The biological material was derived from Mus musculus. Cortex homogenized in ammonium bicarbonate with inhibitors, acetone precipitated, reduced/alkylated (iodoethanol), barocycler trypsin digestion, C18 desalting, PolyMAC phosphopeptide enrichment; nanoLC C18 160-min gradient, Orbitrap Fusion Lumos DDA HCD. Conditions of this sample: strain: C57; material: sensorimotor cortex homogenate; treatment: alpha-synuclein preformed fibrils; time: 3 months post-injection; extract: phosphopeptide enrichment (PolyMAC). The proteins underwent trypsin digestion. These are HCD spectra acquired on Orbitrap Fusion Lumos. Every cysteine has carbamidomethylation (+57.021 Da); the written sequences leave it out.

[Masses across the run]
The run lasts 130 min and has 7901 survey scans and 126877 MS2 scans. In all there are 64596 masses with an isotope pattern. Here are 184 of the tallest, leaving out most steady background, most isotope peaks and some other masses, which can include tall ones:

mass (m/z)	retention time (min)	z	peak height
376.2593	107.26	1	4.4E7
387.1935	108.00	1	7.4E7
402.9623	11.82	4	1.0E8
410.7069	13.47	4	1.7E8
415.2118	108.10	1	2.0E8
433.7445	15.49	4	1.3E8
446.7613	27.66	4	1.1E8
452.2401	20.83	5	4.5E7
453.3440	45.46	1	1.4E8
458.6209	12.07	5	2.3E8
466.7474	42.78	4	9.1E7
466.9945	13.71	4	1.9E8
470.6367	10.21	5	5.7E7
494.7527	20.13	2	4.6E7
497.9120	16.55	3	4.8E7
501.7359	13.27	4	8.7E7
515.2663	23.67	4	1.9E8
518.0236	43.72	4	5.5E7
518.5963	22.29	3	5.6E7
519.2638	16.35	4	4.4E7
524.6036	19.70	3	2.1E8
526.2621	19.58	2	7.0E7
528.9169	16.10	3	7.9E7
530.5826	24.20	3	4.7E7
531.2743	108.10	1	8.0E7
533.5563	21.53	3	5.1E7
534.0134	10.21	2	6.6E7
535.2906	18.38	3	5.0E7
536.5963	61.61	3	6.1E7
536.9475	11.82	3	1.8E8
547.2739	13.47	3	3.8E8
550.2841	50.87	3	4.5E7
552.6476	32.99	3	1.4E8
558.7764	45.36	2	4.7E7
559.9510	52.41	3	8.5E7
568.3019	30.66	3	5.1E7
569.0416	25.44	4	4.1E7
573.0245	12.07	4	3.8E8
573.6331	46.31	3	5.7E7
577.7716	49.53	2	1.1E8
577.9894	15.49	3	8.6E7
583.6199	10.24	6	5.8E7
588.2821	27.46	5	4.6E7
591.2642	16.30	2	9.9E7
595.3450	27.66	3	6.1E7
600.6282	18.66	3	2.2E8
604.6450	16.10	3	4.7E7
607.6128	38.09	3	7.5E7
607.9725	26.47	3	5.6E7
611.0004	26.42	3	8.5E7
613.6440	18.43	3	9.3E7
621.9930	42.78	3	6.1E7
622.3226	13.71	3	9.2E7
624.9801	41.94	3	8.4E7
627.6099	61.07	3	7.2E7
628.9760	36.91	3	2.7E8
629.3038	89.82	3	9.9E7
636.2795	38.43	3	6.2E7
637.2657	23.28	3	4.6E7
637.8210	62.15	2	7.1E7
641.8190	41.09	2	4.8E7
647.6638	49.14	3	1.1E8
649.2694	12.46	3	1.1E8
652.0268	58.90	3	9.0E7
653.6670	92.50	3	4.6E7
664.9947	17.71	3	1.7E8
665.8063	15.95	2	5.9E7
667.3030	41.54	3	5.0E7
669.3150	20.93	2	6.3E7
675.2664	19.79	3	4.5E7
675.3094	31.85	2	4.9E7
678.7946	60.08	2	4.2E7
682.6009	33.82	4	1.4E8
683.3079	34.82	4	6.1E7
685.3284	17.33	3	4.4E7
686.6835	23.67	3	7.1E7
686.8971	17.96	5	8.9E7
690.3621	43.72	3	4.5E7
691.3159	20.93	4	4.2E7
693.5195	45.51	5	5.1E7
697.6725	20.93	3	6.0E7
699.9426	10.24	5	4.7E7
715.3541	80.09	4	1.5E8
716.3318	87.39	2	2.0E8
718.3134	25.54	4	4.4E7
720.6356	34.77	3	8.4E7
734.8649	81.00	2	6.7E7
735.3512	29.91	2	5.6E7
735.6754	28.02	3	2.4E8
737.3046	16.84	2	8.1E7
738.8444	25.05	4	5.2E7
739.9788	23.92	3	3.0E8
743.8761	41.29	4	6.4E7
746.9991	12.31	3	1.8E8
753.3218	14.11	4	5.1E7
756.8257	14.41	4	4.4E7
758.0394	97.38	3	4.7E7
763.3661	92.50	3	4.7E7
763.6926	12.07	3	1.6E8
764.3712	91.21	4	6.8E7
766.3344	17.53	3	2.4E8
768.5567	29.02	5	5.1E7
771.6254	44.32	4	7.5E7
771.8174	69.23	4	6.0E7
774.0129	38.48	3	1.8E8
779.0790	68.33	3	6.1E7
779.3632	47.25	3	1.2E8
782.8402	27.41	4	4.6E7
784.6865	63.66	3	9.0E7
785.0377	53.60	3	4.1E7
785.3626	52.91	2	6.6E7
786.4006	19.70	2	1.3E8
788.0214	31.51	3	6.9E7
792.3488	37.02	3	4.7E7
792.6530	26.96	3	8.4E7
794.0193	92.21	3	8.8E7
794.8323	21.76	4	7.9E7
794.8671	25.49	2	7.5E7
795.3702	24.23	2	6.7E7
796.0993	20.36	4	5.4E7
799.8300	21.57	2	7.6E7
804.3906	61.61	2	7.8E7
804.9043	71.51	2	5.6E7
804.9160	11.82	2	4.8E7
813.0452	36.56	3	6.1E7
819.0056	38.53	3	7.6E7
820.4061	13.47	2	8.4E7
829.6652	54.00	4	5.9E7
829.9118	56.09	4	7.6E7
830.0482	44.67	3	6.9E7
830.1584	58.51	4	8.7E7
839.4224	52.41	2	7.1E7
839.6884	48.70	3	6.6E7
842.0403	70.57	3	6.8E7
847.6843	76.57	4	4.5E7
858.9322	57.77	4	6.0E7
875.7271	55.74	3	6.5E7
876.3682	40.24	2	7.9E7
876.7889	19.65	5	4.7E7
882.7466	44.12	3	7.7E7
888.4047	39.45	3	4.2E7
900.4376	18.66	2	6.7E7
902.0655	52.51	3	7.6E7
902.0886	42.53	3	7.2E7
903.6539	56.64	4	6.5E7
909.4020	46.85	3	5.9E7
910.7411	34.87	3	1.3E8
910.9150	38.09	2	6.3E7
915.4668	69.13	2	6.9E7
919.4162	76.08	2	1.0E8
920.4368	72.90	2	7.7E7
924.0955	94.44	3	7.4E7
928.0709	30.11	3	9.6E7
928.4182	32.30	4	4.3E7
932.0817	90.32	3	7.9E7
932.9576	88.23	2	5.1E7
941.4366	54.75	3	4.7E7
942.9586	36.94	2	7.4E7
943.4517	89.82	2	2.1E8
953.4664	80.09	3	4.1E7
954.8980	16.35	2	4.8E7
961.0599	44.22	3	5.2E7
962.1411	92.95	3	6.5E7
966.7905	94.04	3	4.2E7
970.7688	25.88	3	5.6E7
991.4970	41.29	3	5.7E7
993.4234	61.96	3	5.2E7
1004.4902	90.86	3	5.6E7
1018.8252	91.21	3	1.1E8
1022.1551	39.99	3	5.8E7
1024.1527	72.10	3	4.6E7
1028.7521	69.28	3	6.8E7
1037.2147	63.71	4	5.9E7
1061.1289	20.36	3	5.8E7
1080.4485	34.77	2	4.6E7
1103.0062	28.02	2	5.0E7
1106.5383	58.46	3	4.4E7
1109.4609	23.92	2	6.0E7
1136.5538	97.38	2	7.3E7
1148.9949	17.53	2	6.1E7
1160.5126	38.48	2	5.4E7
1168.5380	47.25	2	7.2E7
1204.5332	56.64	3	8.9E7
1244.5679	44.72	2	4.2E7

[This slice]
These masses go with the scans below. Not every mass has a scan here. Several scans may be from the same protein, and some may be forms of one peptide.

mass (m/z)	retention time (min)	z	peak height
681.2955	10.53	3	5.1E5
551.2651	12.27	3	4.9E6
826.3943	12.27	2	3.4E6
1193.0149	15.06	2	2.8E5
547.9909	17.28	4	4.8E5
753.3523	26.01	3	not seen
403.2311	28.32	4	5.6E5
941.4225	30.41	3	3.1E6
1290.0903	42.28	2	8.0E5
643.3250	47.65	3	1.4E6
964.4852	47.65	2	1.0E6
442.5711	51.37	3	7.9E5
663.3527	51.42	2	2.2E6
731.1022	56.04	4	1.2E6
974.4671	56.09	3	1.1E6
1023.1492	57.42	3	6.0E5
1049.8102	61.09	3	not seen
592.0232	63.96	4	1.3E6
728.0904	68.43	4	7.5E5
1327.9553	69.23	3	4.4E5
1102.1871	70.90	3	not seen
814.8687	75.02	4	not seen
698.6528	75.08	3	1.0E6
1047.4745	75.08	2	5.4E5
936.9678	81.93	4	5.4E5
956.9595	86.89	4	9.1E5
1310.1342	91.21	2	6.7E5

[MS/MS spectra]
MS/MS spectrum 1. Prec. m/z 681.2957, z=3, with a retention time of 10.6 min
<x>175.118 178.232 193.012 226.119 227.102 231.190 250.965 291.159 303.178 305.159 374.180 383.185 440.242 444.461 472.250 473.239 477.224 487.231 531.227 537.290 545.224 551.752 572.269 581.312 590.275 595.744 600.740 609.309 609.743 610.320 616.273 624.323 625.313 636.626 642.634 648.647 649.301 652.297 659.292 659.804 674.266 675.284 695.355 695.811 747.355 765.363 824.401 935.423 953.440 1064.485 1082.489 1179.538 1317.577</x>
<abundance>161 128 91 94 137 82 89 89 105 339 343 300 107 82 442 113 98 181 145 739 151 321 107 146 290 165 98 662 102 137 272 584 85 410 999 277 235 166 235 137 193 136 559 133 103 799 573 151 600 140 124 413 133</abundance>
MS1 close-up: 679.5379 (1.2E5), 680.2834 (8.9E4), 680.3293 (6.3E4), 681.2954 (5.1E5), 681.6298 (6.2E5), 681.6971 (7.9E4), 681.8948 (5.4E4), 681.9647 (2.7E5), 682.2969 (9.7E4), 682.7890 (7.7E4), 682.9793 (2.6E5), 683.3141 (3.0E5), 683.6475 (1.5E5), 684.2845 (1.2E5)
Possible peptides:
1. RVSEHSS[+79.9663]PEEEASPHQR (prob. 80%)
2. RVSEHS[+79.9663]SPEEEASPHQR (prob. 20%)
The site of the modification is ambiguous.
Identified fragments, taking the likeliest candidate: 175.118 (y1), 227.102 (internal-PE), 303.178 (y2), 305.159 (b5++), 383.185 (b7-H3PO4++), 440.242 (y3), 472.250 (b4), 477.224 (y8++), 537.290 (y4), 545.224 (b9++), 581.312 (a5), 590.275 (y10++), 600.740 (b10-H2O++), 609.309 (b5), 609.743 (b10++), 624.323 (y5), 648.647 (parent-H3PO4+++), 674.266 (b11++), 675.284 (parent-H2O+++), 695.355 (y6), 765.363 (b7-H3PO4), 824.401 (y7), 935.423 (y8-H2O), 953.440 (y8), 1064.485 (y9-H2O), 1082.489 (y9), 1179.538 (y10)

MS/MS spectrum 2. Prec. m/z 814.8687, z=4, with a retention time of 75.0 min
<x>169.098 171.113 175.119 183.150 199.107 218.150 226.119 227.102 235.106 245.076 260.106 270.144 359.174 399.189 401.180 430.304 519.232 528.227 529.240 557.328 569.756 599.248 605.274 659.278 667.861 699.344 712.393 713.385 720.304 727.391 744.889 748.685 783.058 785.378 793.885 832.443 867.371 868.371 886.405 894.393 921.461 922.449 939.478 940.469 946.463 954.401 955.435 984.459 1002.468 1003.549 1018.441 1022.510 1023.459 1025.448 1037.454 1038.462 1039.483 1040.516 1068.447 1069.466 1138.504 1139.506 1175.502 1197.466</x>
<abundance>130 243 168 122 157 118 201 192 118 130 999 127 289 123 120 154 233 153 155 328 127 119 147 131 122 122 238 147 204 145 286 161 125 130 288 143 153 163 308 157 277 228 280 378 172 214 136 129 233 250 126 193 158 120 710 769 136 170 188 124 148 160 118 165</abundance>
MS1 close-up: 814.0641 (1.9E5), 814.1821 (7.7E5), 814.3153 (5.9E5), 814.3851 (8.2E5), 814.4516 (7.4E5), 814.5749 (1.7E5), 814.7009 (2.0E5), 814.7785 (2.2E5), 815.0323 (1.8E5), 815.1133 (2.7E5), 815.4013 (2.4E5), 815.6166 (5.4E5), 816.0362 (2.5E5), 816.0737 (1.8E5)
Possible peptides:
1. REDGFDFSNEADSSIPGS[+79.9663]PIQHGSTDLGIK (prob. 65%)
2. REDGFDFSNEADSSIPGSPIQHGS[+79.9663]TDLGIK (prob. 20%)
3. REDGFDFSNEADSSIPGSPIQHGST[+79.9663]DLGIK (prob. 5%)
The site of the modification is ambiguous.
Identified fragments, taking the likeliest candidate: 401.180 (b3), 430.304 (y4), 599.248 (b10++), 605.274 (b5), 667.861 (y13-H3PO4++), 720.304 (b6), 744.889 (y15-H3PO4++), 785.378 (y15-NH3++), 793.885 (y15++), 867.371 (b7), 868.371 (b7 isotope), 954.401 (b8), 1037.454 (b29+++), 1068.447 (b9)

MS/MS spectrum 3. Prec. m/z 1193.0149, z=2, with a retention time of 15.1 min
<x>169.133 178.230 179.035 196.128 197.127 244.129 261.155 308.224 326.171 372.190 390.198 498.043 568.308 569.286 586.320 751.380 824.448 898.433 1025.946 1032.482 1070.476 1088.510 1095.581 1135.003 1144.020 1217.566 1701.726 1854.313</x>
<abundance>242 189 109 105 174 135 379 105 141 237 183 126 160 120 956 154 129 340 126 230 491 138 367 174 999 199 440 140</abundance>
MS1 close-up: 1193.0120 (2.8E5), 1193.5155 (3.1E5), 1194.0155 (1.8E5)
Possible peptides:
1. GTVTGERQS[+79.9663]GDGQESTEPVENK (prob. 35%)
2. GT[+79.9663]VTGERQSGDGQESTEPVENK (prob. 30%)
3. GTVT[+79.9663]GERQSGDGQESTEPVENK (prob. 20%)
The site of the modification is ambiguous.
Identified fragments, taking the likeliest candidate: 169.133 (internal-PV-CO), 197.127 (internal-PV), 244.129 (y2-NH3), 261.155 (y2), 326.171 (internal-EPV), 372.190 (y3-H2O), 390.198 (y3), 568.308 (y5-H2O), 569.286 (y5-NH3), 586.320 (y5), 898.433 (b9-H3PO4), 1032.482 (y9), 1070.476 (b11-H3PO4), 1144.020 (parent-H3PO4++), 1217.566 (y11), 1701.726 (b17-H3PO4)

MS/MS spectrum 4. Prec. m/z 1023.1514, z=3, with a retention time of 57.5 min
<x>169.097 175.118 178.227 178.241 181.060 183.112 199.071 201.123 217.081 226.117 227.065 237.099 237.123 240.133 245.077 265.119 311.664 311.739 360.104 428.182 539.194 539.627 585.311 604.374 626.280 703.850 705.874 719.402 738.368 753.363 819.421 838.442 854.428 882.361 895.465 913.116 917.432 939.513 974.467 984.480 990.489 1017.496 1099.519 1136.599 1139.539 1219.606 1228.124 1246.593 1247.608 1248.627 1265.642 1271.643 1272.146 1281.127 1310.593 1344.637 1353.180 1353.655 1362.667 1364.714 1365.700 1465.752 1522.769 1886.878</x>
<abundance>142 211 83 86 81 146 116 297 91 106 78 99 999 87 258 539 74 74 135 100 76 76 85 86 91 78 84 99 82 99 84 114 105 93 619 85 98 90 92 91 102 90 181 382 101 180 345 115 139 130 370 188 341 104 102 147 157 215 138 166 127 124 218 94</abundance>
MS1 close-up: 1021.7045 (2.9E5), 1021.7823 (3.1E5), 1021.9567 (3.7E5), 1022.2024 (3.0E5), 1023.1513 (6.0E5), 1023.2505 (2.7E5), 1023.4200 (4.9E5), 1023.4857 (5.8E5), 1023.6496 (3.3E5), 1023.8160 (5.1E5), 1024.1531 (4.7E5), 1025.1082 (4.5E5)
Possible peptides:
1. TYYSPVYRS[+79.9663]PNHGTVELQGSQTALYR (prob. 90%)
2. TYYS[+79.9663]PVYRSPNHGTVELQGSQTALYR (prob. 5%)
The site of the modification is ambiguous.
Identified fragments, taking the likeliest candidate: 175.118 (y1), 183.112 (internal-TV-H2O), 201.123 (internal-TV), 237.123 (a2), 265.119 (b2), 428.182 (b3), 838.442 (y7), 895.465 (y8), 917.432 (b16-H3PO4++), 990.489 (parent-H3PO4+++), 1099.519 (b9-H3PO4), 1136.599 (y10), 1219.606 (y21-H2O++), 1228.124 (y22-H3PO4++), 1248.627 (y11-NH3), 1265.642 (y11), 1271.643 (y23-H3PO4++), 1272.146 (y23-H3PO4++ isotope), 1310.593 (b11-H3PO4), 1353.180 (y24-H3PO4++), 1364.714 (y12), 1465.752 (y13), 1522.769 (y14)

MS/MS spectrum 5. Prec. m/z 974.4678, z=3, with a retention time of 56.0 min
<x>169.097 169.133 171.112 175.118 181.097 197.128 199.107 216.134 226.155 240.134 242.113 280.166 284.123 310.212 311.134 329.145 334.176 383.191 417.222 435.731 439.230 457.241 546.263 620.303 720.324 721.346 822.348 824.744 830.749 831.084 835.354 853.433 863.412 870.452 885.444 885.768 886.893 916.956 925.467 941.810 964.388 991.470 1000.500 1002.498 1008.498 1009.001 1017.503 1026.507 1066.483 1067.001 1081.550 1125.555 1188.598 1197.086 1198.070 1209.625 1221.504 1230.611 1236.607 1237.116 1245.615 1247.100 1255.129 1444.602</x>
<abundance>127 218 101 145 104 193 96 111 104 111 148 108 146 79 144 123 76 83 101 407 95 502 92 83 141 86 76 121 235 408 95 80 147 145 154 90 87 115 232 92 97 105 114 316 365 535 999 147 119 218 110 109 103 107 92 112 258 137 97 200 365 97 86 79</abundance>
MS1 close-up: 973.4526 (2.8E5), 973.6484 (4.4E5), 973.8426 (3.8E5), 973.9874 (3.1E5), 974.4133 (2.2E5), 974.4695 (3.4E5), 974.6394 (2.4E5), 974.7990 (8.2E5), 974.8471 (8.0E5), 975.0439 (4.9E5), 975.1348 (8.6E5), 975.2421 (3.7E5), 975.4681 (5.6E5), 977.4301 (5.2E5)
Possible peptides:
1. GLYPGSSKPSPIYISSYSS[+79.9663]PAREQNR (prob. 85%)
Identified fragments: 171.112 (b2), 175.118 (y1), 242.113 (internal-PGS), 329.145 (internal-PGSS), 334.176 (b3), 417.222 (y3), 435.731 (y7++), 457.241 (internal-PGSSK), 546.263 (y4), 853.433 (y7-NH3), 863.412 (y23+++), 870.452 (y7), 925.467 (y16-H3PO4++), 941.810 (parent-H3PO4+++), 1017.503 (y18-H3PO4++), 1026.507 (y9-H3PO4), 1066.483 (y18++), 1081.550 (y19-H3PO4++), 1197.086 (y22-H3PO4++), 1245.615 (y23-H3PO4++)

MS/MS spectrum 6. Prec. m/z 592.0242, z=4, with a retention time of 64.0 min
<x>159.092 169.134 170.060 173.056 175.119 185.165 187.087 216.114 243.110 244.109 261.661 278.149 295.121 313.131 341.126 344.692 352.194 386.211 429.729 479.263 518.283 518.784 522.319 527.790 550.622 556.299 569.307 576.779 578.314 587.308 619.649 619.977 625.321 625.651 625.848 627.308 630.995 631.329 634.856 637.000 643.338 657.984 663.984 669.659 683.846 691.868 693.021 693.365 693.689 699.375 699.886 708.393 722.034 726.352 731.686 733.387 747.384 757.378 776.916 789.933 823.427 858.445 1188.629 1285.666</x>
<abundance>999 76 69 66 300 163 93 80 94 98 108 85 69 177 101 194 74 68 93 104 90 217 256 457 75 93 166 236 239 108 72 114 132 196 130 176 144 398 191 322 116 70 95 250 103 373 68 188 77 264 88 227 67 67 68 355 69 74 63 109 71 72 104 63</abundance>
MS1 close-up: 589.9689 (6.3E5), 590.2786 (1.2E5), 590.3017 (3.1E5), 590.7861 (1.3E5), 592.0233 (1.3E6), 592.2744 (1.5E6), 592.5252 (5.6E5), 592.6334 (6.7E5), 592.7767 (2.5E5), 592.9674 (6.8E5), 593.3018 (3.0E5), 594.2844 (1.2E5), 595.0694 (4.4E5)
Possible peptides:
1. DGWNQNHFITPVST[+79.9663]LERDR (prob. 65%)
2. DGWNQNHFITPVS[+79.9663]TLERDR (prob. 30%)
The site of the modification is ambiguous.
Identified fragments, taking the likeliest candidate: 159.092 (Imm-W), 173.056 (b2), 175.119 (y1), 216.114 (internal-GW-CO), 243.110 (internal-NQ), 244.109 (internal-GW), 341.126 (b3-H2O), 344.692 (y5++), 386.211 (y6-H3PO4++), 429.729 (y7-H3PO4++), 479.263 (y8-H3PO4++), 527.790 (y9-H3PO4++), 576.779 (y9++), 578.314 (y10-H3PO4++), 627.308 (y10++), 634.856 (y11-H3PO4++), 669.659 (y16+++), 683.846 (y11++), 708.393 (y12-H3PO4++), 731.686 (y17+++), 757.378 (y12++), 776.916 (y13-H3PO4++), 858.445 (y7-H3PO4)

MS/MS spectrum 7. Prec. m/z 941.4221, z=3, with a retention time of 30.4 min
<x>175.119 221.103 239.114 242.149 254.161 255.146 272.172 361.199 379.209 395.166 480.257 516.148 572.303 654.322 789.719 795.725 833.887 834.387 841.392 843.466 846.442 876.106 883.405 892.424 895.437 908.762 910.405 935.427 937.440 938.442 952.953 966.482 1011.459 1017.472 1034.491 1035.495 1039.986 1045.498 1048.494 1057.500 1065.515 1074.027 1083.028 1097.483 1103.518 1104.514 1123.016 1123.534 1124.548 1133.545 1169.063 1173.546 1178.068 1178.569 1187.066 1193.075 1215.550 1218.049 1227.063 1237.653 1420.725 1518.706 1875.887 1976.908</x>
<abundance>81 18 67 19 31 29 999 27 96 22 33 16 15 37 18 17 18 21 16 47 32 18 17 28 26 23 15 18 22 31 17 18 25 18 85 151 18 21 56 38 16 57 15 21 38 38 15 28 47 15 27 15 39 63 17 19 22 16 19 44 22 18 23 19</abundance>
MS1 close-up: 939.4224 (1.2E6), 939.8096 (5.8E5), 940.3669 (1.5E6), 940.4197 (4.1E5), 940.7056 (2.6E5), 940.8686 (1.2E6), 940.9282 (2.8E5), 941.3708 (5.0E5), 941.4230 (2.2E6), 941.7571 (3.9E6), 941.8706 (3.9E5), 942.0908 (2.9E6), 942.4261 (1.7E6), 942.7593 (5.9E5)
Possible peptides:
1. LQHTGPADDGATRS[+79.9663]PS[+79.9663]IDSIQKDPR (prob. 75%)
2. LQHTGPADDGAT[+79.9663]RSPS[+79.9663]IDSIQKDPR (prob. 5%)
3. LQHTGPADDGAT[+79.9663]RS[+79.9663]PSIDSIQKDPR (prob. 5%)
The site of the modification is ambiguous.
Identified fragments, taking the likeliest candidate: 175.119 (y1), 221.103 (internal-HT-H2O), 239.114 (internal-HT), 242.149 (b2), 254.161 (y2-H2O), 255.146 (y2-NH3), 272.172 (y2), 361.199 (b3-H2O), 379.209 (b3), 480.257 (b4), 843.466 (y7), 895.437 (y16-H3PO4++), 908.762 (parent-H3PO4+++), 935.427 (b9), 952.953 (y17-H3PO4++), 1123.016 (y21-H3PO4++), 1173.546 (y22-H3PO4++), 1227.063 (b23-H3PO4++), 1237.653 (y11-H3PO4)

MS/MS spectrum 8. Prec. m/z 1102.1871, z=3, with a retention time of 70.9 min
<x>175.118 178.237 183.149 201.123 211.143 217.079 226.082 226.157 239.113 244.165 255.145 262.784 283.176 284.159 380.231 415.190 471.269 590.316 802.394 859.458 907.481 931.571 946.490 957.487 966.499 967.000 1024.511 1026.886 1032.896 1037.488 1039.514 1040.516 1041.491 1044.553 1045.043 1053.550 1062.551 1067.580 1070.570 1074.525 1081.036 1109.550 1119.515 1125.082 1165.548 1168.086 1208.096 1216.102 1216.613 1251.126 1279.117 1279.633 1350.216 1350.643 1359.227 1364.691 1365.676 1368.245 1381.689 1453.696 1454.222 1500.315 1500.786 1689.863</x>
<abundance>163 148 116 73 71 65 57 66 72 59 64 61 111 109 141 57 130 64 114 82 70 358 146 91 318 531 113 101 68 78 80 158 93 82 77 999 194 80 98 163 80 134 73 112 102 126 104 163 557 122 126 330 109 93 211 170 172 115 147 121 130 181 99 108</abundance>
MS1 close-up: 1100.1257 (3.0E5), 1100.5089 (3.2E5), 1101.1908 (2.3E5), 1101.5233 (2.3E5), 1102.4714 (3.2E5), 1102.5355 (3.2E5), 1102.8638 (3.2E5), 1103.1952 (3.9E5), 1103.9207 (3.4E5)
Possible peptides:
1. TSLGSGFGS[+79.9663]PSVTDSRPLNPSAYSSSTLPAQR (prob. 75%)
2. TSLGS[+79.9663]GFGSPSVTDSRPLNPSAYSSSTLPAQR (prob. 5%)
The site of the modification is ambiguous.
Identified fragments, taking the likeliest candidate: 175.118 (y1), 284.159 (b3-H2O), 471.269 (y4), 859.458 (y8), 946.490 (y9), 957.487 (y18-H2O++), 966.499 (y18++), 967.000 (y18++ isotope), 1074.525 (y20++), 1109.550 (y10), 1216.102 (y23++), 1279.117 (y25-H3PO4++), 1364.691 (y13)

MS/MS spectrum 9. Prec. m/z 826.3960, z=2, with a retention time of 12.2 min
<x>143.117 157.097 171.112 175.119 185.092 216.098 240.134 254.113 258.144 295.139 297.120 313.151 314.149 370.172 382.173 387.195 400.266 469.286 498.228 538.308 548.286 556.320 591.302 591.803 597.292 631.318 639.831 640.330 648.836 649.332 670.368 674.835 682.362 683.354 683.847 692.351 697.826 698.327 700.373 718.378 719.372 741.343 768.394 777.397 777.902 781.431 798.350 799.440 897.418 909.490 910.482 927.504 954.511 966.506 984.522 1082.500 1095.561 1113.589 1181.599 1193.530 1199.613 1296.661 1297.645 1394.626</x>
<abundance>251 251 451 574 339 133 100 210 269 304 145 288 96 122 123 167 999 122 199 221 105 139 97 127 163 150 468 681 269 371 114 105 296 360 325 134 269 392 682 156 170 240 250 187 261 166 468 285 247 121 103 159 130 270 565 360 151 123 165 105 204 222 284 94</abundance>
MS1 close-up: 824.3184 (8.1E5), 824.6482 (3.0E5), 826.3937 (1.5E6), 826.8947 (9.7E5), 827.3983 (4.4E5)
Possible peptides:
1. VASPSQGQVGSSS[+79.9663]PKR (prob. 95%)
Identified fragments: 143.117 (a2), 157.097 (internal-VG), 171.112 (b2), 175.119 (y1), 185.092 (internal-SP), 216.098 (internal-SQ), 240.134 (b3-H2O), 258.144 (b3), 295.139 (internal-PSQ-H2O), 313.151 (internal-PSQ), 370.172 (internal-PSQG), 400.266 (y3), 469.286 (y4-H3PO4), 498.228 (internal-PSQGQ), 556.320 (y5-H3PO4), 648.836 (y13-H3PO4++), 649.332 (y13-H3PO4++ isotope), 692.351 (y14-H3PO4++), 697.826 (y13++), 698.327 (y13++ isotope), 700.373 (y7-H3PO4), 777.397 (parent-H3PO4++), 777.902 (parent-H3PO4++ isotope), 798.350 (y7), 799.440 (y8-H3PO4), 897.418 (y8), 927.504 (y9-H3PO4), 984.522 (y10-H3PO4), 1082.500 (y10), 1193.530 (y11-NH3), 1199.613 (y12-H3PO4), 1296.661 (y13-H3PO4)

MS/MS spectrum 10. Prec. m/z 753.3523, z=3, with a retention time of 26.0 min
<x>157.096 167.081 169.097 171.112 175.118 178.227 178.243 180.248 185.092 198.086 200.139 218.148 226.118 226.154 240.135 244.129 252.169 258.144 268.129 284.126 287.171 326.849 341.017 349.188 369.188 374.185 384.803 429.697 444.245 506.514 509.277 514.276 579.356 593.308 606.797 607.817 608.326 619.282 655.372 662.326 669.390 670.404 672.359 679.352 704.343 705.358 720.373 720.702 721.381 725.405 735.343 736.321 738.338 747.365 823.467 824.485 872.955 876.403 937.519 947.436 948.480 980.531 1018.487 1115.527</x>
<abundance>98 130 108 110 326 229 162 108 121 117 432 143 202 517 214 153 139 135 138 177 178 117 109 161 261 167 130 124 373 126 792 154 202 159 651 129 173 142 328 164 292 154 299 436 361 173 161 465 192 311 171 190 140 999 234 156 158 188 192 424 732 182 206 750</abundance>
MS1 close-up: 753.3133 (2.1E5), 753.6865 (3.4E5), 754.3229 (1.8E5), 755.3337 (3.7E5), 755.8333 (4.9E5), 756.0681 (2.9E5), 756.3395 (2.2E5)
Possible peptides:
1. RPDAPAASLS[+79.9663]PPAAEPGHSGHR (prob. 60%)
2. RPDAPAAS[+79.9663]LSPPAAEPGHSGHR (prob. 30%)
The site of the modification is ambiguous.
Identified fragments, taking the likeliest candidate: 175.118 (y1), 240.135 (internal-APA), 284.126 (internal-PDA), 369.188 (b3), 374.185 (y7++), 429.697 (y8-H2O++), 606.797 (y12++), 608.326 (b6), 662.326 (b7-NH3), 679.352 (b7), 720.702 (parent-H3PO4+++), 738.338 (y14-NH3++), 747.365 (y7), 876.403 (y8), 947.436 (y9), 948.480 (b10-H3PO4), 1018.487 (y10), 1115.527 (y11)

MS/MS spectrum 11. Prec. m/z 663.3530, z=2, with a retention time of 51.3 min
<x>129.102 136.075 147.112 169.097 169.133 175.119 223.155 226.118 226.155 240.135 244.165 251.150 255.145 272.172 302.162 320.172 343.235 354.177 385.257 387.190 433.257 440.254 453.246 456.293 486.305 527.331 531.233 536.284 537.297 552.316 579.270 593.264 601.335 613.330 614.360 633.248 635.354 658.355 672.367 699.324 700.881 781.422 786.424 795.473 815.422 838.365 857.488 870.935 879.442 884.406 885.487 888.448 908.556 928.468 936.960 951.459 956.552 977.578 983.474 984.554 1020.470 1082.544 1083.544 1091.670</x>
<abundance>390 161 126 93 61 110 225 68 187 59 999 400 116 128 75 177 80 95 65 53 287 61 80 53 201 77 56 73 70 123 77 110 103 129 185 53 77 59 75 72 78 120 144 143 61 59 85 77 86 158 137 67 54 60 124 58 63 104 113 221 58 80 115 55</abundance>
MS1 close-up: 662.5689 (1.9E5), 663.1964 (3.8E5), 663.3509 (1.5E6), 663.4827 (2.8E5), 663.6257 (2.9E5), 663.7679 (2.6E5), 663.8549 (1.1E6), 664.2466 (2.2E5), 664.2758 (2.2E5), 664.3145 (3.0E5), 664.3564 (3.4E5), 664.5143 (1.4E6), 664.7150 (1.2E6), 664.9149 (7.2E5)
Possible peptides:
1. HLS[+79.9663]LPAGQVVPK (prob. 99%)
Identified fragments: 129.102 (y1-H2O), 147.112 (y1), 169.097 (internal-PA), 223.155 (a2), 226.118 (internal-PAG), 226.155 (y2-H2O), 244.165 (y2), 251.150 (b2), 320.172 (b3-H3PO4), 343.235 (y3), 354.177 (internal-PAGQ), 433.257 (b4-H3PO4), 453.246 (internal-PAGQV), 531.233 (b4), 552.316 (internal-PAGQVV), 614.360 (parent-H3PO4++), 699.324 (b6), 786.424 (b8-H3PO4), 795.473 (y8), 884.406 (b8), 885.487 (b9-H3PO4), 908.556 (y9), 977.578 (y10-H3PO4), 983.474 (b9), 1082.544 (b10)

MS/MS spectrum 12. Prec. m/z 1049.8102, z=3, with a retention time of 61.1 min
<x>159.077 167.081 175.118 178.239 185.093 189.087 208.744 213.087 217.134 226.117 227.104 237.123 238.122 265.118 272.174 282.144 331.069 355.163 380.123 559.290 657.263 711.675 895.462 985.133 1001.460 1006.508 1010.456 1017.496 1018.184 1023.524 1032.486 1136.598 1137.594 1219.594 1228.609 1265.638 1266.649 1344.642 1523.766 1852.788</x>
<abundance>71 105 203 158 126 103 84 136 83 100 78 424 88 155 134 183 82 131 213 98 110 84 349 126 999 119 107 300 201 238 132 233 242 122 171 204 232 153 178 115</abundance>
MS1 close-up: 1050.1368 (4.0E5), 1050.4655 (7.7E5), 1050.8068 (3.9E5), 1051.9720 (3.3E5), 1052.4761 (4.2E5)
Possible peptides:
1. TYYS[+79.9663]PVYRS[+79.9663]PNHGTVELQGSQTALYR (prob. 35%)
2. TYYSPVYRS[+79.9663]PNHGT[+79.9663]VELQGSQTALYR (prob. 20%)
3. TYYSPVY[+79.9663]RS[+79.9663]PNHGTVELQGSQTALYR (prob. 5%)
4. TYYS[+79.9663]PVY[+79.9663]RSPNHGTVELQGSQTALYR (prob. 5%)
The site of the modification is ambiguous.
Identified fragments, taking the likeliest candidate: 175.118 (y1), 237.123 (a2), 265.118 (b2), 895.462 (y8), 1006.508 (y9-NH3), 1010.456 (y18-H2O++), 1023.524 (y9), 1136.598 (y10), 1137.594 (y10 isotope), 1219.594 (y21-H2O++), 1228.609 (y21++), 1265.638 (y11), 1266.649 (y11 isotope)

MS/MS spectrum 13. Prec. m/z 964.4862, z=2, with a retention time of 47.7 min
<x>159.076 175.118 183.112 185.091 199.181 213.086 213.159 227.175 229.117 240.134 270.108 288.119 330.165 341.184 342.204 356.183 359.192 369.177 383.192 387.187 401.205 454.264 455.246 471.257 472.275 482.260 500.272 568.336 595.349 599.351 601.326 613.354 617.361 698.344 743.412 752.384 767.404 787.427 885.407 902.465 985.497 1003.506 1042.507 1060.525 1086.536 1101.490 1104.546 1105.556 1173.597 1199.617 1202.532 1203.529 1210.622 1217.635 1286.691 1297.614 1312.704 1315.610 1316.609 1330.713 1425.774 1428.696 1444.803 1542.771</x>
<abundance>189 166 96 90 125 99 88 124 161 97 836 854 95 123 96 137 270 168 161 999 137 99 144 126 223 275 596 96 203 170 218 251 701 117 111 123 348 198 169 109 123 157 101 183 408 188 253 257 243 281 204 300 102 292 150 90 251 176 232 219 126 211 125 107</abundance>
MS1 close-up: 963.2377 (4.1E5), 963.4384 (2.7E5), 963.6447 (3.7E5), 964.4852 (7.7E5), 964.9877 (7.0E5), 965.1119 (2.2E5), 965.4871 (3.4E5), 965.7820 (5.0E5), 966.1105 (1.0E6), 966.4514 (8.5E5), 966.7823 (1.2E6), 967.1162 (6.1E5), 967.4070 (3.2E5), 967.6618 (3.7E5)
Possible peptides:
1. GTEVIIITTDTS[+79.9663]PSGTKK (prob. 95%)
Identified fragments: 159.076 (b2), 185.091 (internal-PS), 199.181 (internal-II-CO), 213.159 (internal-VI), 227.175 (internal-II), 229.117 (internal-EV), 270.108 (b3-H2O), 288.119 (b3), 330.165 (internal-TEV), 342.204 (internal-EVI), 359.192 (a4), 369.177 (b4-H2O), 387.187 (b4), 471.257 (internal-PSGTK), 472.275 (a5), 482.260 (b5-H2O), 500.272 (b5), 595.349 (b6-H2O), 599.351 (y6-H2O), 613.354 (b6), 617.361 (y6), 787.427 (y8-H3PO4), 885.407 (y8), 902.465 (y9-H3PO4), 1003.506 (y10-H3PO4), 1101.490 (y10), 1104.546 (y11-H3PO4), 1105.556 (y11-H3PO4 isotope), 1202.532 (y11), 1203.529 (y11 isotope), 1217.635 (y12-H3PO4), 1297.614 (y12-H2O), 1315.610 (y12), 1316.609 (y12 isotope), 1330.713 (y13-H3PO4), 1428.696 (y13)

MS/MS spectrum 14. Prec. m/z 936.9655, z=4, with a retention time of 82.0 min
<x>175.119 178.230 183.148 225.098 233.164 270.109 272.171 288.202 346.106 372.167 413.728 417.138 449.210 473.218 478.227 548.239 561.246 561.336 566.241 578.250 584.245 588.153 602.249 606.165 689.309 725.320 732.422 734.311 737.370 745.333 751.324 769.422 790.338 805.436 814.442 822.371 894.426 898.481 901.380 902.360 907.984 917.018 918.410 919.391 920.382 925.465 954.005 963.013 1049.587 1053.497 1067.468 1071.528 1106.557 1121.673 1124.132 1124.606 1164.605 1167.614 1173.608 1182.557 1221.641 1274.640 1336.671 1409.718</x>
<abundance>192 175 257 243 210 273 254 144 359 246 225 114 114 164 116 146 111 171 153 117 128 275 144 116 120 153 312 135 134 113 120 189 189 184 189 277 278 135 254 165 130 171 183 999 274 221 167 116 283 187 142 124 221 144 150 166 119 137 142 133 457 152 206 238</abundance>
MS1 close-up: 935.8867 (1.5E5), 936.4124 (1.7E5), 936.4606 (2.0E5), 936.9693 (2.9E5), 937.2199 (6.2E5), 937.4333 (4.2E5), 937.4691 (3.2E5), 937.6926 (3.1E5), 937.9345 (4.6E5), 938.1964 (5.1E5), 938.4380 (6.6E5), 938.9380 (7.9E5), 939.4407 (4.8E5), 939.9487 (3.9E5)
Possible peptides:
1. SHPSLSTTNQQMSPIIQ[+0.9840]S[+79.9663]VGSTSSSPALLGIREPR (prob. 30%)
2. SHPSLSTTNQQMSPIIQSVGSTSSS[+79.9663]PALLGIREPR as its M+1 isotope (prob. 15%)
3. SHPSLSTTNQQMSPIIQS[+79.9663]VGSTSSSPALLGIREPR as its M+1 isotope (prob. 15%)
4. SHPSLSTTNQQMSPIIQSVGS[+79.9663]TSSSPALLGIREPR as its M+1 isotope (prob. 10%)
Identified fragments, taking the likeliest candidate: 175.119 (y1), 225.098 (b2), 272.171 (y2), 561.336 (y10++), 805.436 (y16-H2O++), 814.442 (y16++), 898.481 (y18-H3PO4++), 963.013 (y19-H3PO4++), 1053.497 (b10), 1121.673 (y10), 1124.606 (y22-H3PO4++), 1164.605 (y22-H2O++), 1173.608 (y22++)

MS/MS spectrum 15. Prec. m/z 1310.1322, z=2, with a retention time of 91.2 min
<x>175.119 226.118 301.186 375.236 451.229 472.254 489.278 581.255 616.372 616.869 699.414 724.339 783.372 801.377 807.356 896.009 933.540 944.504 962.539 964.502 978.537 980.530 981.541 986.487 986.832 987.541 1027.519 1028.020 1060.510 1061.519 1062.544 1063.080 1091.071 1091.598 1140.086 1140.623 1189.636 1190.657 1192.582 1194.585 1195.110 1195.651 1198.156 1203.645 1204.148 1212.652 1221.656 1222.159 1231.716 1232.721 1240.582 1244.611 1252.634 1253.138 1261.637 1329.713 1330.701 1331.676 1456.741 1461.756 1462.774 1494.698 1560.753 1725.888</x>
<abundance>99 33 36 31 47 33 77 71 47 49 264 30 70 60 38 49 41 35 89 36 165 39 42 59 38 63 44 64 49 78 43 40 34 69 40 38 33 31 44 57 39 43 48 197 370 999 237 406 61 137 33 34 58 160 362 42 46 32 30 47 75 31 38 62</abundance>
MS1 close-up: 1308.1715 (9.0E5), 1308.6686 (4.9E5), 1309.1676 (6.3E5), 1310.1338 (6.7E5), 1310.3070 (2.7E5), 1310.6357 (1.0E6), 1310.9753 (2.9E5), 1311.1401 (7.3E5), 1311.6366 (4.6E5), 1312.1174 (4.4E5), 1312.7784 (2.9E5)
Possible peptides:
1. GSVGPAPSLS[+79.9663]ELDLRPPS[+79.9663]PINLSR (prob. 40%)
2. GSVGPAPS[+79.9663]LSELDLRPPS[+79.9663]PINLSR (prob. 40%)
3. GS[+79.9663]VGPAPSLSELDLRPPS[+79.9663]PINLSR (prob. 10%)
The site of the modification is ambiguous.
Identified fragments, taking the likeliest candidate: 175.119 (y1), 226.118 (b3-H2O), 375.236 (y3), 451.229 (b6-H2O), 472.254 (y4-NH3), 489.278 (y4), 699.414 (y6), 962.539 (y9-H3PO4), 1060.510 (y9), 1062.544 (y19-H3PO4++), 1192.582 (b13-H3PO4), 1231.716 (y11-H3PO4), 1329.713 (y11), 1461.756 (b15-H3PO4)

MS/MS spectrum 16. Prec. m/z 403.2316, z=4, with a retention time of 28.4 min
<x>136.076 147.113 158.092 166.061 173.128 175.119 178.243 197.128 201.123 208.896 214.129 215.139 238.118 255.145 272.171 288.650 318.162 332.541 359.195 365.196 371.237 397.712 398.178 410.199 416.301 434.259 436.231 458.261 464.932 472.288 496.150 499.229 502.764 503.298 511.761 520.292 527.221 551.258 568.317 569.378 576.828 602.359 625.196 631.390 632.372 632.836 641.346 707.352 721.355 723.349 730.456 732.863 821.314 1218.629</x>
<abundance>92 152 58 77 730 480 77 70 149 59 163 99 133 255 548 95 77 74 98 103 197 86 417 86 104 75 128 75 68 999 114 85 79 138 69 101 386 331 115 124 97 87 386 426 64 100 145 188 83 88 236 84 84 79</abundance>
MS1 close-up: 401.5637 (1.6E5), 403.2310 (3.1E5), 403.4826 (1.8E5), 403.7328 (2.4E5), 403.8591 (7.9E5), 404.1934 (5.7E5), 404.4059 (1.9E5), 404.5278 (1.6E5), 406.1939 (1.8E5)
Possible peptides:
1. SIKELGDHVTNLRK (prob. 99%)
Identified fragments: 147.113 (y1), 173.128 (a2), 201.123 (b2), 416.301 (y3), 434.259 (y7++), 458.261 (b4), 520.292 (y9++), 568.317 (y10-NH3++), 576.828 (y10++), 631.390 (y5), 632.836 (y11-NH3++), 641.346 (y11++), 730.456 (y6)

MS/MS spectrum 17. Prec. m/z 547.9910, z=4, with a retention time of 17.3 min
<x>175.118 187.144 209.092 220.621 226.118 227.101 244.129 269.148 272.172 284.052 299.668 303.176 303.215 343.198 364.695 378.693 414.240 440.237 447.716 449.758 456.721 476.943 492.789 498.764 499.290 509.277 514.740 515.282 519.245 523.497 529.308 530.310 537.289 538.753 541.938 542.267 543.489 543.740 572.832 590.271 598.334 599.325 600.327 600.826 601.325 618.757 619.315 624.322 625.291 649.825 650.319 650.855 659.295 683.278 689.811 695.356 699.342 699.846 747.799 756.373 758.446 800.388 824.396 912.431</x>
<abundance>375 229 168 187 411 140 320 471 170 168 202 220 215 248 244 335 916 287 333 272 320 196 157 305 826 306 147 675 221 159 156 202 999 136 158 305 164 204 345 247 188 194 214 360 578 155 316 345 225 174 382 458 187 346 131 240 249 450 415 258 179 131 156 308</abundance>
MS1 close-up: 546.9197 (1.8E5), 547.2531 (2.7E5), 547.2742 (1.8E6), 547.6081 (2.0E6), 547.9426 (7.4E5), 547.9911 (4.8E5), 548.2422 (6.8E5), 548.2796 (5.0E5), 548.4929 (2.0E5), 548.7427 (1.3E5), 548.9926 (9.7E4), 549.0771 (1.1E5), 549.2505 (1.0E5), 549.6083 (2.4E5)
Possible peptides:
1. FRVSEHSS[+79.9663]PEEEASPHQR (prob. 70%)
2. FRVSEHS[+79.9663]SPEEEASPHQR (prob. 25%)
The site of the modification is ambiguous.
Identified fragments, taking the likeliest candidate: 175.118 (y1), 220.621 (y3++), 269.148 (y4++), 303.176 (y2), 378.693 (b6++), 440.237 (y3), 456.721 (b8-H3PO4++), 523.497 (parent-H3PO4++++), 537.289 (y4), 543.489 (parent-H2O++++), 543.740 (parent-NH3++++), 590.271 (y10++), 618.757 (b10++), 619.315 (b5), 624.322 (y5), 683.278 (b11++), 695.356 (y6), 747.799 (b12++), 756.373 (b6), 824.396 (y7), 912.431 (b8-H3PO4)

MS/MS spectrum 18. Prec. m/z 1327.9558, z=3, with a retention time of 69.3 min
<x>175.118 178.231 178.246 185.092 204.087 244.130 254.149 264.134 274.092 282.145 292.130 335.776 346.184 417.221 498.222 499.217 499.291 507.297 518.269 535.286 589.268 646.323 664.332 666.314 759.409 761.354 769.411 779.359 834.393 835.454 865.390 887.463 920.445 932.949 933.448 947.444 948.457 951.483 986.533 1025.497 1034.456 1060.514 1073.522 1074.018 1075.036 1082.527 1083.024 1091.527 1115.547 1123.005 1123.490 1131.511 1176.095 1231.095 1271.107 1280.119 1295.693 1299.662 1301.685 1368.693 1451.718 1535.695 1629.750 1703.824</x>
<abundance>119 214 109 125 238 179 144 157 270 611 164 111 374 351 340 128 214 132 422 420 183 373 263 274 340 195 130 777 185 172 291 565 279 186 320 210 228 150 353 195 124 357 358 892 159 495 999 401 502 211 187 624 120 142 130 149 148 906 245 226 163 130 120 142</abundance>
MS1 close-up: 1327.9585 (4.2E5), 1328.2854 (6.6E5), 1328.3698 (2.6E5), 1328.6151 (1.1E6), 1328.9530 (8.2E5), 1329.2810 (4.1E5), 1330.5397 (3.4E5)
Possible peptides:
1. QYLNSPPSPGVEDPAPAPPSPGVCTS[+79.9663]PSEVQLQTAGGGR (prob. 85%)
Identified fragments: 175.118 (y1), 254.149 (internal-PGV), 264.134 (a2), 282.145 (internal-SPP), 292.130 (b2), 346.184 (y4), 417.221 (y5), 498.222 (internal-PGVED), 518.269 (y6), 535.286 (internal-PPSPGV), 589.268 (b5-NH3), 646.323 (y7), 759.409 (y8), 887.463 (y9), 986.533 (y10), 1034.456 (y20++), 1082.527 (y22-H3PO4++), 1083.024 (y22-H3PO4++ isotope), 1123.005 (y22-NH3++), 1131.511 (y22++), 1299.662 (y13), 1368.693 (y14-H3PO4), 1535.695 (b15-NH3), 1629.750 (y16-H3PO4)

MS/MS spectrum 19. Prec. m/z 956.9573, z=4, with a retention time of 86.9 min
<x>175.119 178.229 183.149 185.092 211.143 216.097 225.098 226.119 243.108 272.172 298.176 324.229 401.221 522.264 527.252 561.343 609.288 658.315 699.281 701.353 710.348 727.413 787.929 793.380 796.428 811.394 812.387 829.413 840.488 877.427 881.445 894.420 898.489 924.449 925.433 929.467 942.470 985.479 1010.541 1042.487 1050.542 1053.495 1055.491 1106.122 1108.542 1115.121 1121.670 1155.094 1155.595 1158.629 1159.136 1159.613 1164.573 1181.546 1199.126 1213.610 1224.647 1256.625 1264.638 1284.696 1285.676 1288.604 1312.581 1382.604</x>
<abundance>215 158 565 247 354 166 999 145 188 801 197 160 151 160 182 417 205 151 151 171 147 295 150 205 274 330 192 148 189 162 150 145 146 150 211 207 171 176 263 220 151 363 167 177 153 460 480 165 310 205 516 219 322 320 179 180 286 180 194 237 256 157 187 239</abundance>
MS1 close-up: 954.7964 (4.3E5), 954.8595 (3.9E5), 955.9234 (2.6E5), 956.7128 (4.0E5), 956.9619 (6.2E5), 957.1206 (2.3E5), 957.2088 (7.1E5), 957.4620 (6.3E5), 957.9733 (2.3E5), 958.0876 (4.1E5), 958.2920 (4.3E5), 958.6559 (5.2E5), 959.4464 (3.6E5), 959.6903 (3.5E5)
Possible peptides:
1. SHPSLSTTNQQMS[+79.9663]PIIQSVGSTSSS[+79.9663]PALLGIREPR as its M+1 isotope (prob. 20%)
2. SHPSLSTTNQQMS[+79.9663]PIIQS[+79.9663]VGSTSSSPALLGIREPR as its M+1 isotope (prob. 15%)
3. SHPSLSTTNQQMS[+79.9663]PIIQSVGS[+79.9663]TSSSPALLGIREPR as its M+1 isotope (prob. 10%)
4. SHPSLSTTNQQMS[+79.9663]PIIQSVGSTS[+79.9663]SSPALLGIREPR as its M+1 isotope (prob. 10%)
The site of the modification is ambiguous.
Identified fragments, taking the likeliest candidate: 175.119 (y1), 225.098 (b2), 272.172 (y2), 298.176 (internal-PSL), 324.229 (internal-PII), 401.221 (y3), 522.264 (b5), 527.252 (b10++), 561.343 (y10++), 609.288 (b6), 710.348 (b7), 727.413 (y6), 793.380 (b8-H2O), 811.394 (b8), 898.489 (y18-H3PO4++), 924.449 (y25+++), 925.433 (b9), 1053.495 (b10), 1121.670 (y10), 1181.546 (b11), 1256.625 (y23++), 1312.581 (b12)

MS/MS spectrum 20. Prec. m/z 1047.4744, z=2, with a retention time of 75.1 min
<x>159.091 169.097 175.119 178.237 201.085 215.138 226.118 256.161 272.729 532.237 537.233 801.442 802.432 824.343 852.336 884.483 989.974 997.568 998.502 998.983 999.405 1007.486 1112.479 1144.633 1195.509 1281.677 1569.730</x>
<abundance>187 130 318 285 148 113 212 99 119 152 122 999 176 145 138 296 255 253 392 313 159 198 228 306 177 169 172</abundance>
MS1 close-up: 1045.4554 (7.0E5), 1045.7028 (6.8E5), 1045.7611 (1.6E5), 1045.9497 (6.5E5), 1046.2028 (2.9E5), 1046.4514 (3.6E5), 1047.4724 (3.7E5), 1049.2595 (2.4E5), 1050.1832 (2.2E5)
Possible peptides:
1. DGWNQNHFIT[+79.9663]PVSTLER (prob. 90%)
Identified fragments: 159.091 (Imm-W), 175.119 (y1), 215.138 (internal-TL), 801.442 (y7), 824.343 (a7), 852.336 (b7), 884.483 (y8-H3PO4), 997.568 (y9-H3PO4), 999.405 (b8), 1112.479 (b9), 1144.633 (y10-H3PO4), 1281.677 (y11-H3PO4)

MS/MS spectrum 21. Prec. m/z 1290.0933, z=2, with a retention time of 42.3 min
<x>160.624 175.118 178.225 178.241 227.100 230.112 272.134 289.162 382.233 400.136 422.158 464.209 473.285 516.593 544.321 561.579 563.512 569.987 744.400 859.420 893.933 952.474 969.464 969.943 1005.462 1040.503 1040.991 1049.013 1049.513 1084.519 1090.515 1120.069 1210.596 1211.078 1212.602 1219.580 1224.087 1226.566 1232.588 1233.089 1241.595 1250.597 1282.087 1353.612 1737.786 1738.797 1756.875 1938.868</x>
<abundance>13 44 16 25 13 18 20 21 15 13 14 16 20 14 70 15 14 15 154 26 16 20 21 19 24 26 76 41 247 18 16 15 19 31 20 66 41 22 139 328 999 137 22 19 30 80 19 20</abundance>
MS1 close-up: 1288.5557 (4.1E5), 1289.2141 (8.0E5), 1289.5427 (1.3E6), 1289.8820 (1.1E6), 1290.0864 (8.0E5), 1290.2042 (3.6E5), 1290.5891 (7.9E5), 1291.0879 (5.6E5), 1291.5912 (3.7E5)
Possible peptides:
1. [+42.0106]-TTAS[+79.9663]PSQVRQNYHQDAEAAINR (prob. 60%)
2. [+42.0106]-TT[+79.9663]ASPSQVRQNYHQDAEAAINR (prob. 15%)
3. [+42.0106]-T[+79.9663]TASPSQVRQNYHQDAEAAINR (prob. 15%)
The site of the modification is ambiguous.
Identified fragments, taking the likeliest candidate: 175.118 (y1), 227.100 (b2-H2O), 272.134 (y2-NH3), 289.162 (y2), 473.285 (y4), 544.321 (y5), 744.400 (y7), 859.420 (y8), 952.474 (b9-H3PO4), 969.464 (y9-H2O), 1040.503 (y18-NH3++), 1049.013 (y18++), 1737.786 (b15-H3PO4)

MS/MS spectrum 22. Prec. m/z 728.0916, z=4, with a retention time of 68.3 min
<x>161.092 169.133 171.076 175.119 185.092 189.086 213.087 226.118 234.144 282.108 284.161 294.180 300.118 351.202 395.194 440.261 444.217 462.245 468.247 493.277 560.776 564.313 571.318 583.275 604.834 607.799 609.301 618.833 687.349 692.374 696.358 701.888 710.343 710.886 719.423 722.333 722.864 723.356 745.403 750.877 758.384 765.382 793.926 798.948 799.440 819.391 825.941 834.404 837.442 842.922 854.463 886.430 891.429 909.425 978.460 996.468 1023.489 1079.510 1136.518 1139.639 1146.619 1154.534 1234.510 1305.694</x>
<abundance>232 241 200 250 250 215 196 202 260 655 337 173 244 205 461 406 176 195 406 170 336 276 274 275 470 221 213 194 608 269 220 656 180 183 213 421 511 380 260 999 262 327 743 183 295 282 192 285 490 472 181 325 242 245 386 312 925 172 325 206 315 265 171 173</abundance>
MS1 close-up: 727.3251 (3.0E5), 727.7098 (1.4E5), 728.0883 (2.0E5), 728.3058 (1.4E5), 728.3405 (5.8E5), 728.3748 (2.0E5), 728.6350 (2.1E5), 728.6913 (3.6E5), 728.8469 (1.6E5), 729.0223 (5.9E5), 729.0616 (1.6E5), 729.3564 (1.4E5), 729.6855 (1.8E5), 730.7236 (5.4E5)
Possible peptides:
1. TSLPQHVMEPPVGAAAAGTSGSS[+79.9663]LDSFSK (prob. 75%)
2. TSLPQHVMEPPVGAAAAGTSGS[+79.9663]SLDSFSK (prob. 15%)
3. TSLPQHVMEPPVGAAAAGTS[+79.9663]GSSLDSFSK (prob. 5%)
The site of the modification is ambiguous.
Identified fragments, taking the likeliest candidate: 161.092 (a2), 171.076 (b2-H2O), 189.086 (b2), 234.144 (y2), 284.161 (b3-H2O), 294.180 (internal-PPV), 351.202 (internal-PPVG), 462.245 (internal-PQHV), 468.247 (y4), 493.277 (internal-PPVGAA), 560.776 (b10++), 583.275 (y5), 609.301 (b11++), 687.349 (b13++), 696.358 (y6), 722.333 (internal-PQHVME), 722.864 (b14++), 745.403 (b7-H2O), 758.384 (b15++), 765.382 (y7-H3PO4), 909.425 (y9-H3PO4), 996.468 (y10-H3PO4), 1023.489 (b9), 1154.534 (y12-H3PO4), 1234.510 (y12-H2O)

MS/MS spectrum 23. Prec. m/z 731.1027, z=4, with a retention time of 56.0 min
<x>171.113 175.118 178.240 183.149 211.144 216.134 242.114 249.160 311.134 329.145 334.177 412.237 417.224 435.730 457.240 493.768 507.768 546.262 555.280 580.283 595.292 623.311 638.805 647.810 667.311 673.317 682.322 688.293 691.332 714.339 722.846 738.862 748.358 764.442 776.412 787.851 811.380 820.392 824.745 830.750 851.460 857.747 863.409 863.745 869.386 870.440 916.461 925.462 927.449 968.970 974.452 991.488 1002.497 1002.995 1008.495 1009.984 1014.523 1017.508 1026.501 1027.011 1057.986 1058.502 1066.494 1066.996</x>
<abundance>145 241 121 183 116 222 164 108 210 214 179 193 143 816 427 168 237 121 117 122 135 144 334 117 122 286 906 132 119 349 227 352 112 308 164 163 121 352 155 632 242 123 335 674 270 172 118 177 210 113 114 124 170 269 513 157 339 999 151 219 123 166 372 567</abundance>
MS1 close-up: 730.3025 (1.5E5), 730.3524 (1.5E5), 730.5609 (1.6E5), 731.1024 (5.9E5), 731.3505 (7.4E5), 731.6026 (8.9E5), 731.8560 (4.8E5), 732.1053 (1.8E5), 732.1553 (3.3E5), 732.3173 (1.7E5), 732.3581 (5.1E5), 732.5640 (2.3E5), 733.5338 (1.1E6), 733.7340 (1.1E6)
The same neutral mass as scan 5, at another charge and at about the same time. Shared peaks include that scan's b2, b3, y1, y3, y4, y7++, y18++ and y23+++.
Possible peptides:
1. GLYPGSSKPSPIYISSYSS[+79.9663]PAREQNR (prob. 65%)
2. GLYPGSSKPSPIYISSYS[+79.9663]SPAREQNR (prob. 25%)
The site of the modification is ambiguous.
Identified fragments, taking the likeliest candidate: 171.113 (b2), 175.118 (y1), 183.149 (internal-PI-CO), 211.144 (internal-PI), 216.134 (internal-SK), 242.114 (internal-PGS), 329.145 (internal-PGSS), 334.177 (b3), 417.224 (y3), 435.730 (y7++), 457.240 (internal-PGSSK), 546.262 (y4), 595.292 (y10-H3PO4++), 638.805 (y11-H3PO4++), 647.810 (y23++++), 682.322 (y12-H3PO4++), 738.862 (y13-H3PO4++), 787.851 (y13++), 820.392 (y14-H3PO4++), 863.409 (y23+++), 863.745 (y23+++ isotope), 869.386 (y14++), 925.462 (y16-H3PO4++), 968.970 (y17-H3PO4++), 974.452 (y16++), 1017.508 (y18-H3PO4++), 1026.501 (y9-H3PO4), 1057.986 (y18-NH3++), 1066.494 (y18++), 1066.996 (y18++ isotope)

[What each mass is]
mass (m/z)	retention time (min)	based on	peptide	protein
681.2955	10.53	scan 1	RVSEHSS[+79.9663]PEEEASPHQR (site uncertain)	Ppp1r1b
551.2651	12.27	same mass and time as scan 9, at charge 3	VASPSQGQVGSSS[+79.9663]PKR	Pkp4
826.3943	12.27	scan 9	VASPSQGQVGSSS[+79.9663]PKR	Pkp4
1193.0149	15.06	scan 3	GTVTGERQS[+79.9663]GDGQESTEPVENK (site uncertain)	Casc3
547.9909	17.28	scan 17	FRVSEHSS[+79.9663]PEEEASPHQR (site uncertain)	Ppp1r1b
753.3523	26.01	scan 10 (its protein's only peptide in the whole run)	RPDAPAASLS[+79.9663]PPAAEPGHSGHR (site uncertain)	Snip1 (rests on one peptide)
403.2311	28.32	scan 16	SIKELGDHVTNLRK	Fth1
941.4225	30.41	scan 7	LQHTGPADDGATRS[+79.9663]PS[+79.9663]IDSIQKDPR (site uncertain)	Pkp4
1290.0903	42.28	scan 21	[+42.0106]-TTAS[+79.9663]PSQVRQNYHQDAEAAINR (site uncertain)	Fth1
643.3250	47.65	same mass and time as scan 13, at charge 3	GTEVIIITTDTS[+79.9663]PSGTKK	Ankrd34a
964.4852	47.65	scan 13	GTEVIIITTDTS[+79.9663]PSGTKK	Ankrd34a
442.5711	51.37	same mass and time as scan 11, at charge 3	HLS[+79.9663]LPAGQVVPK	Hycc2 (or a close relative)
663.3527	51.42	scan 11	HLS[+79.9663]LPAGQVVPK	Hycc2 (or a close relative)
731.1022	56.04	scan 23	GLYPGSSKPSPIYISSYSS[+79.9663]PAREQNR (site uncertain)	Pkp4
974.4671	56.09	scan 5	GLYPGSSKPSPIYISSYSS[+79.9663]PAREQNR	Pkp4
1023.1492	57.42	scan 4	TYYSPVYRS[+79.9663]PNHGTVELQGSQTALYR (site uncertain)	Pkp4
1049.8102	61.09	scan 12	TYYS[+79.9663]PVYRS[+79.9663]PNHGTVELQGSQTALYR (only a guess)	Pkp4, if the peptide is right
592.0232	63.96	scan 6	DGWNQNHFITPVST[+79.9663]LERDR (site uncertain)	Pkp4
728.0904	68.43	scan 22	TSLPQHVMEPPVGAAAAGTSGSS[+79.9663]LDSFSK (site uncertain)	Prrt3
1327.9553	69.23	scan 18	QYLNSPPSPGVEDPAPAPPSPGVCTS[+79.9663]PSEVQLQTAGGGR	Ankrd34a
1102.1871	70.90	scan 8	TSLGSGFGS[+79.9663]PSVTDSRPLNPSAYSSSTLPAQR (uncertain)	Pkp4, if the peptide is right
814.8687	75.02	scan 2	REDGFDFSNEADSSIPGS[+79.9663]PIQHGSTDLGIK (site uncertain)	Hycc2
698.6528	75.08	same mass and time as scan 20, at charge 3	DGWNQNHFIT[+79.9663]PVSTLER	Pkp4
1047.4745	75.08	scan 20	DGWNQNHFIT[+79.9663]PVSTLER	Pkp4
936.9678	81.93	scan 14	SHPSLSTTNQQMSPIIQ[+0.9840]S[+79.9663]VGSTSSSPALLGIREPR (only a guess)	Pkp4, if the peptide is right
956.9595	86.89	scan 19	SHPSLSTTNQQMS[+79.9663]PIIQSVGSTSSS[+79.9663]PALLGIREPR as its M+1 isotope (only a guess)	Pkp4, if the peptide is right
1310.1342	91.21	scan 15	GSVGPAPSLS[+79.9663]ELDLRPPS[+79.9663]PINLSR (site uncertain)	Prrt3

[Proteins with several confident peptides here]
- Scans 1 and 17: 2 peptides of Protein phosphatase 1 regulatory subunit 1B (Ppp1r1b, Q60829). These scans cover residues 39-56 of its 194 residues.
- Scans 2 and 11: 2 peptides of Isoform 2 of Hyccin 2 (Hycc2, Q8C729-2). These scans cover residues 329-358 and 484-495 of its 586 residues. 1 of the peptides could also come from a close relative.
- Scans 4, 5, 6, 7, 9, 20 and 23: 6 peptides of Plakophilin-4 (Pkp4, Q68FH0). These scans cover residues 324-339, 418-443, 496-520, 1003-1021 and 1081-1106 of its 1190 residues. Scans 8, 12, 14 and 19 may belong here too.
- Scans 13 and 18: 2 peptides of Ankyrin repeat domain 34A (Ankrd34a, B2RW11). These scans cover residues 138-155 and 158-196 of its 495 residues.
- Scans 15 and 22: 2 peptides of Proline-rich transmembrane protein 3 (Prrt3, Q6PE13). These scans cover residues 782-805 and 873-901 of its 971 residues.
- Scans 16 and 21: 2 peptides of Ferritin heavy chain (Fth1, P09528). These scans cover residues 2-23 and 145-158 of its 182 residues.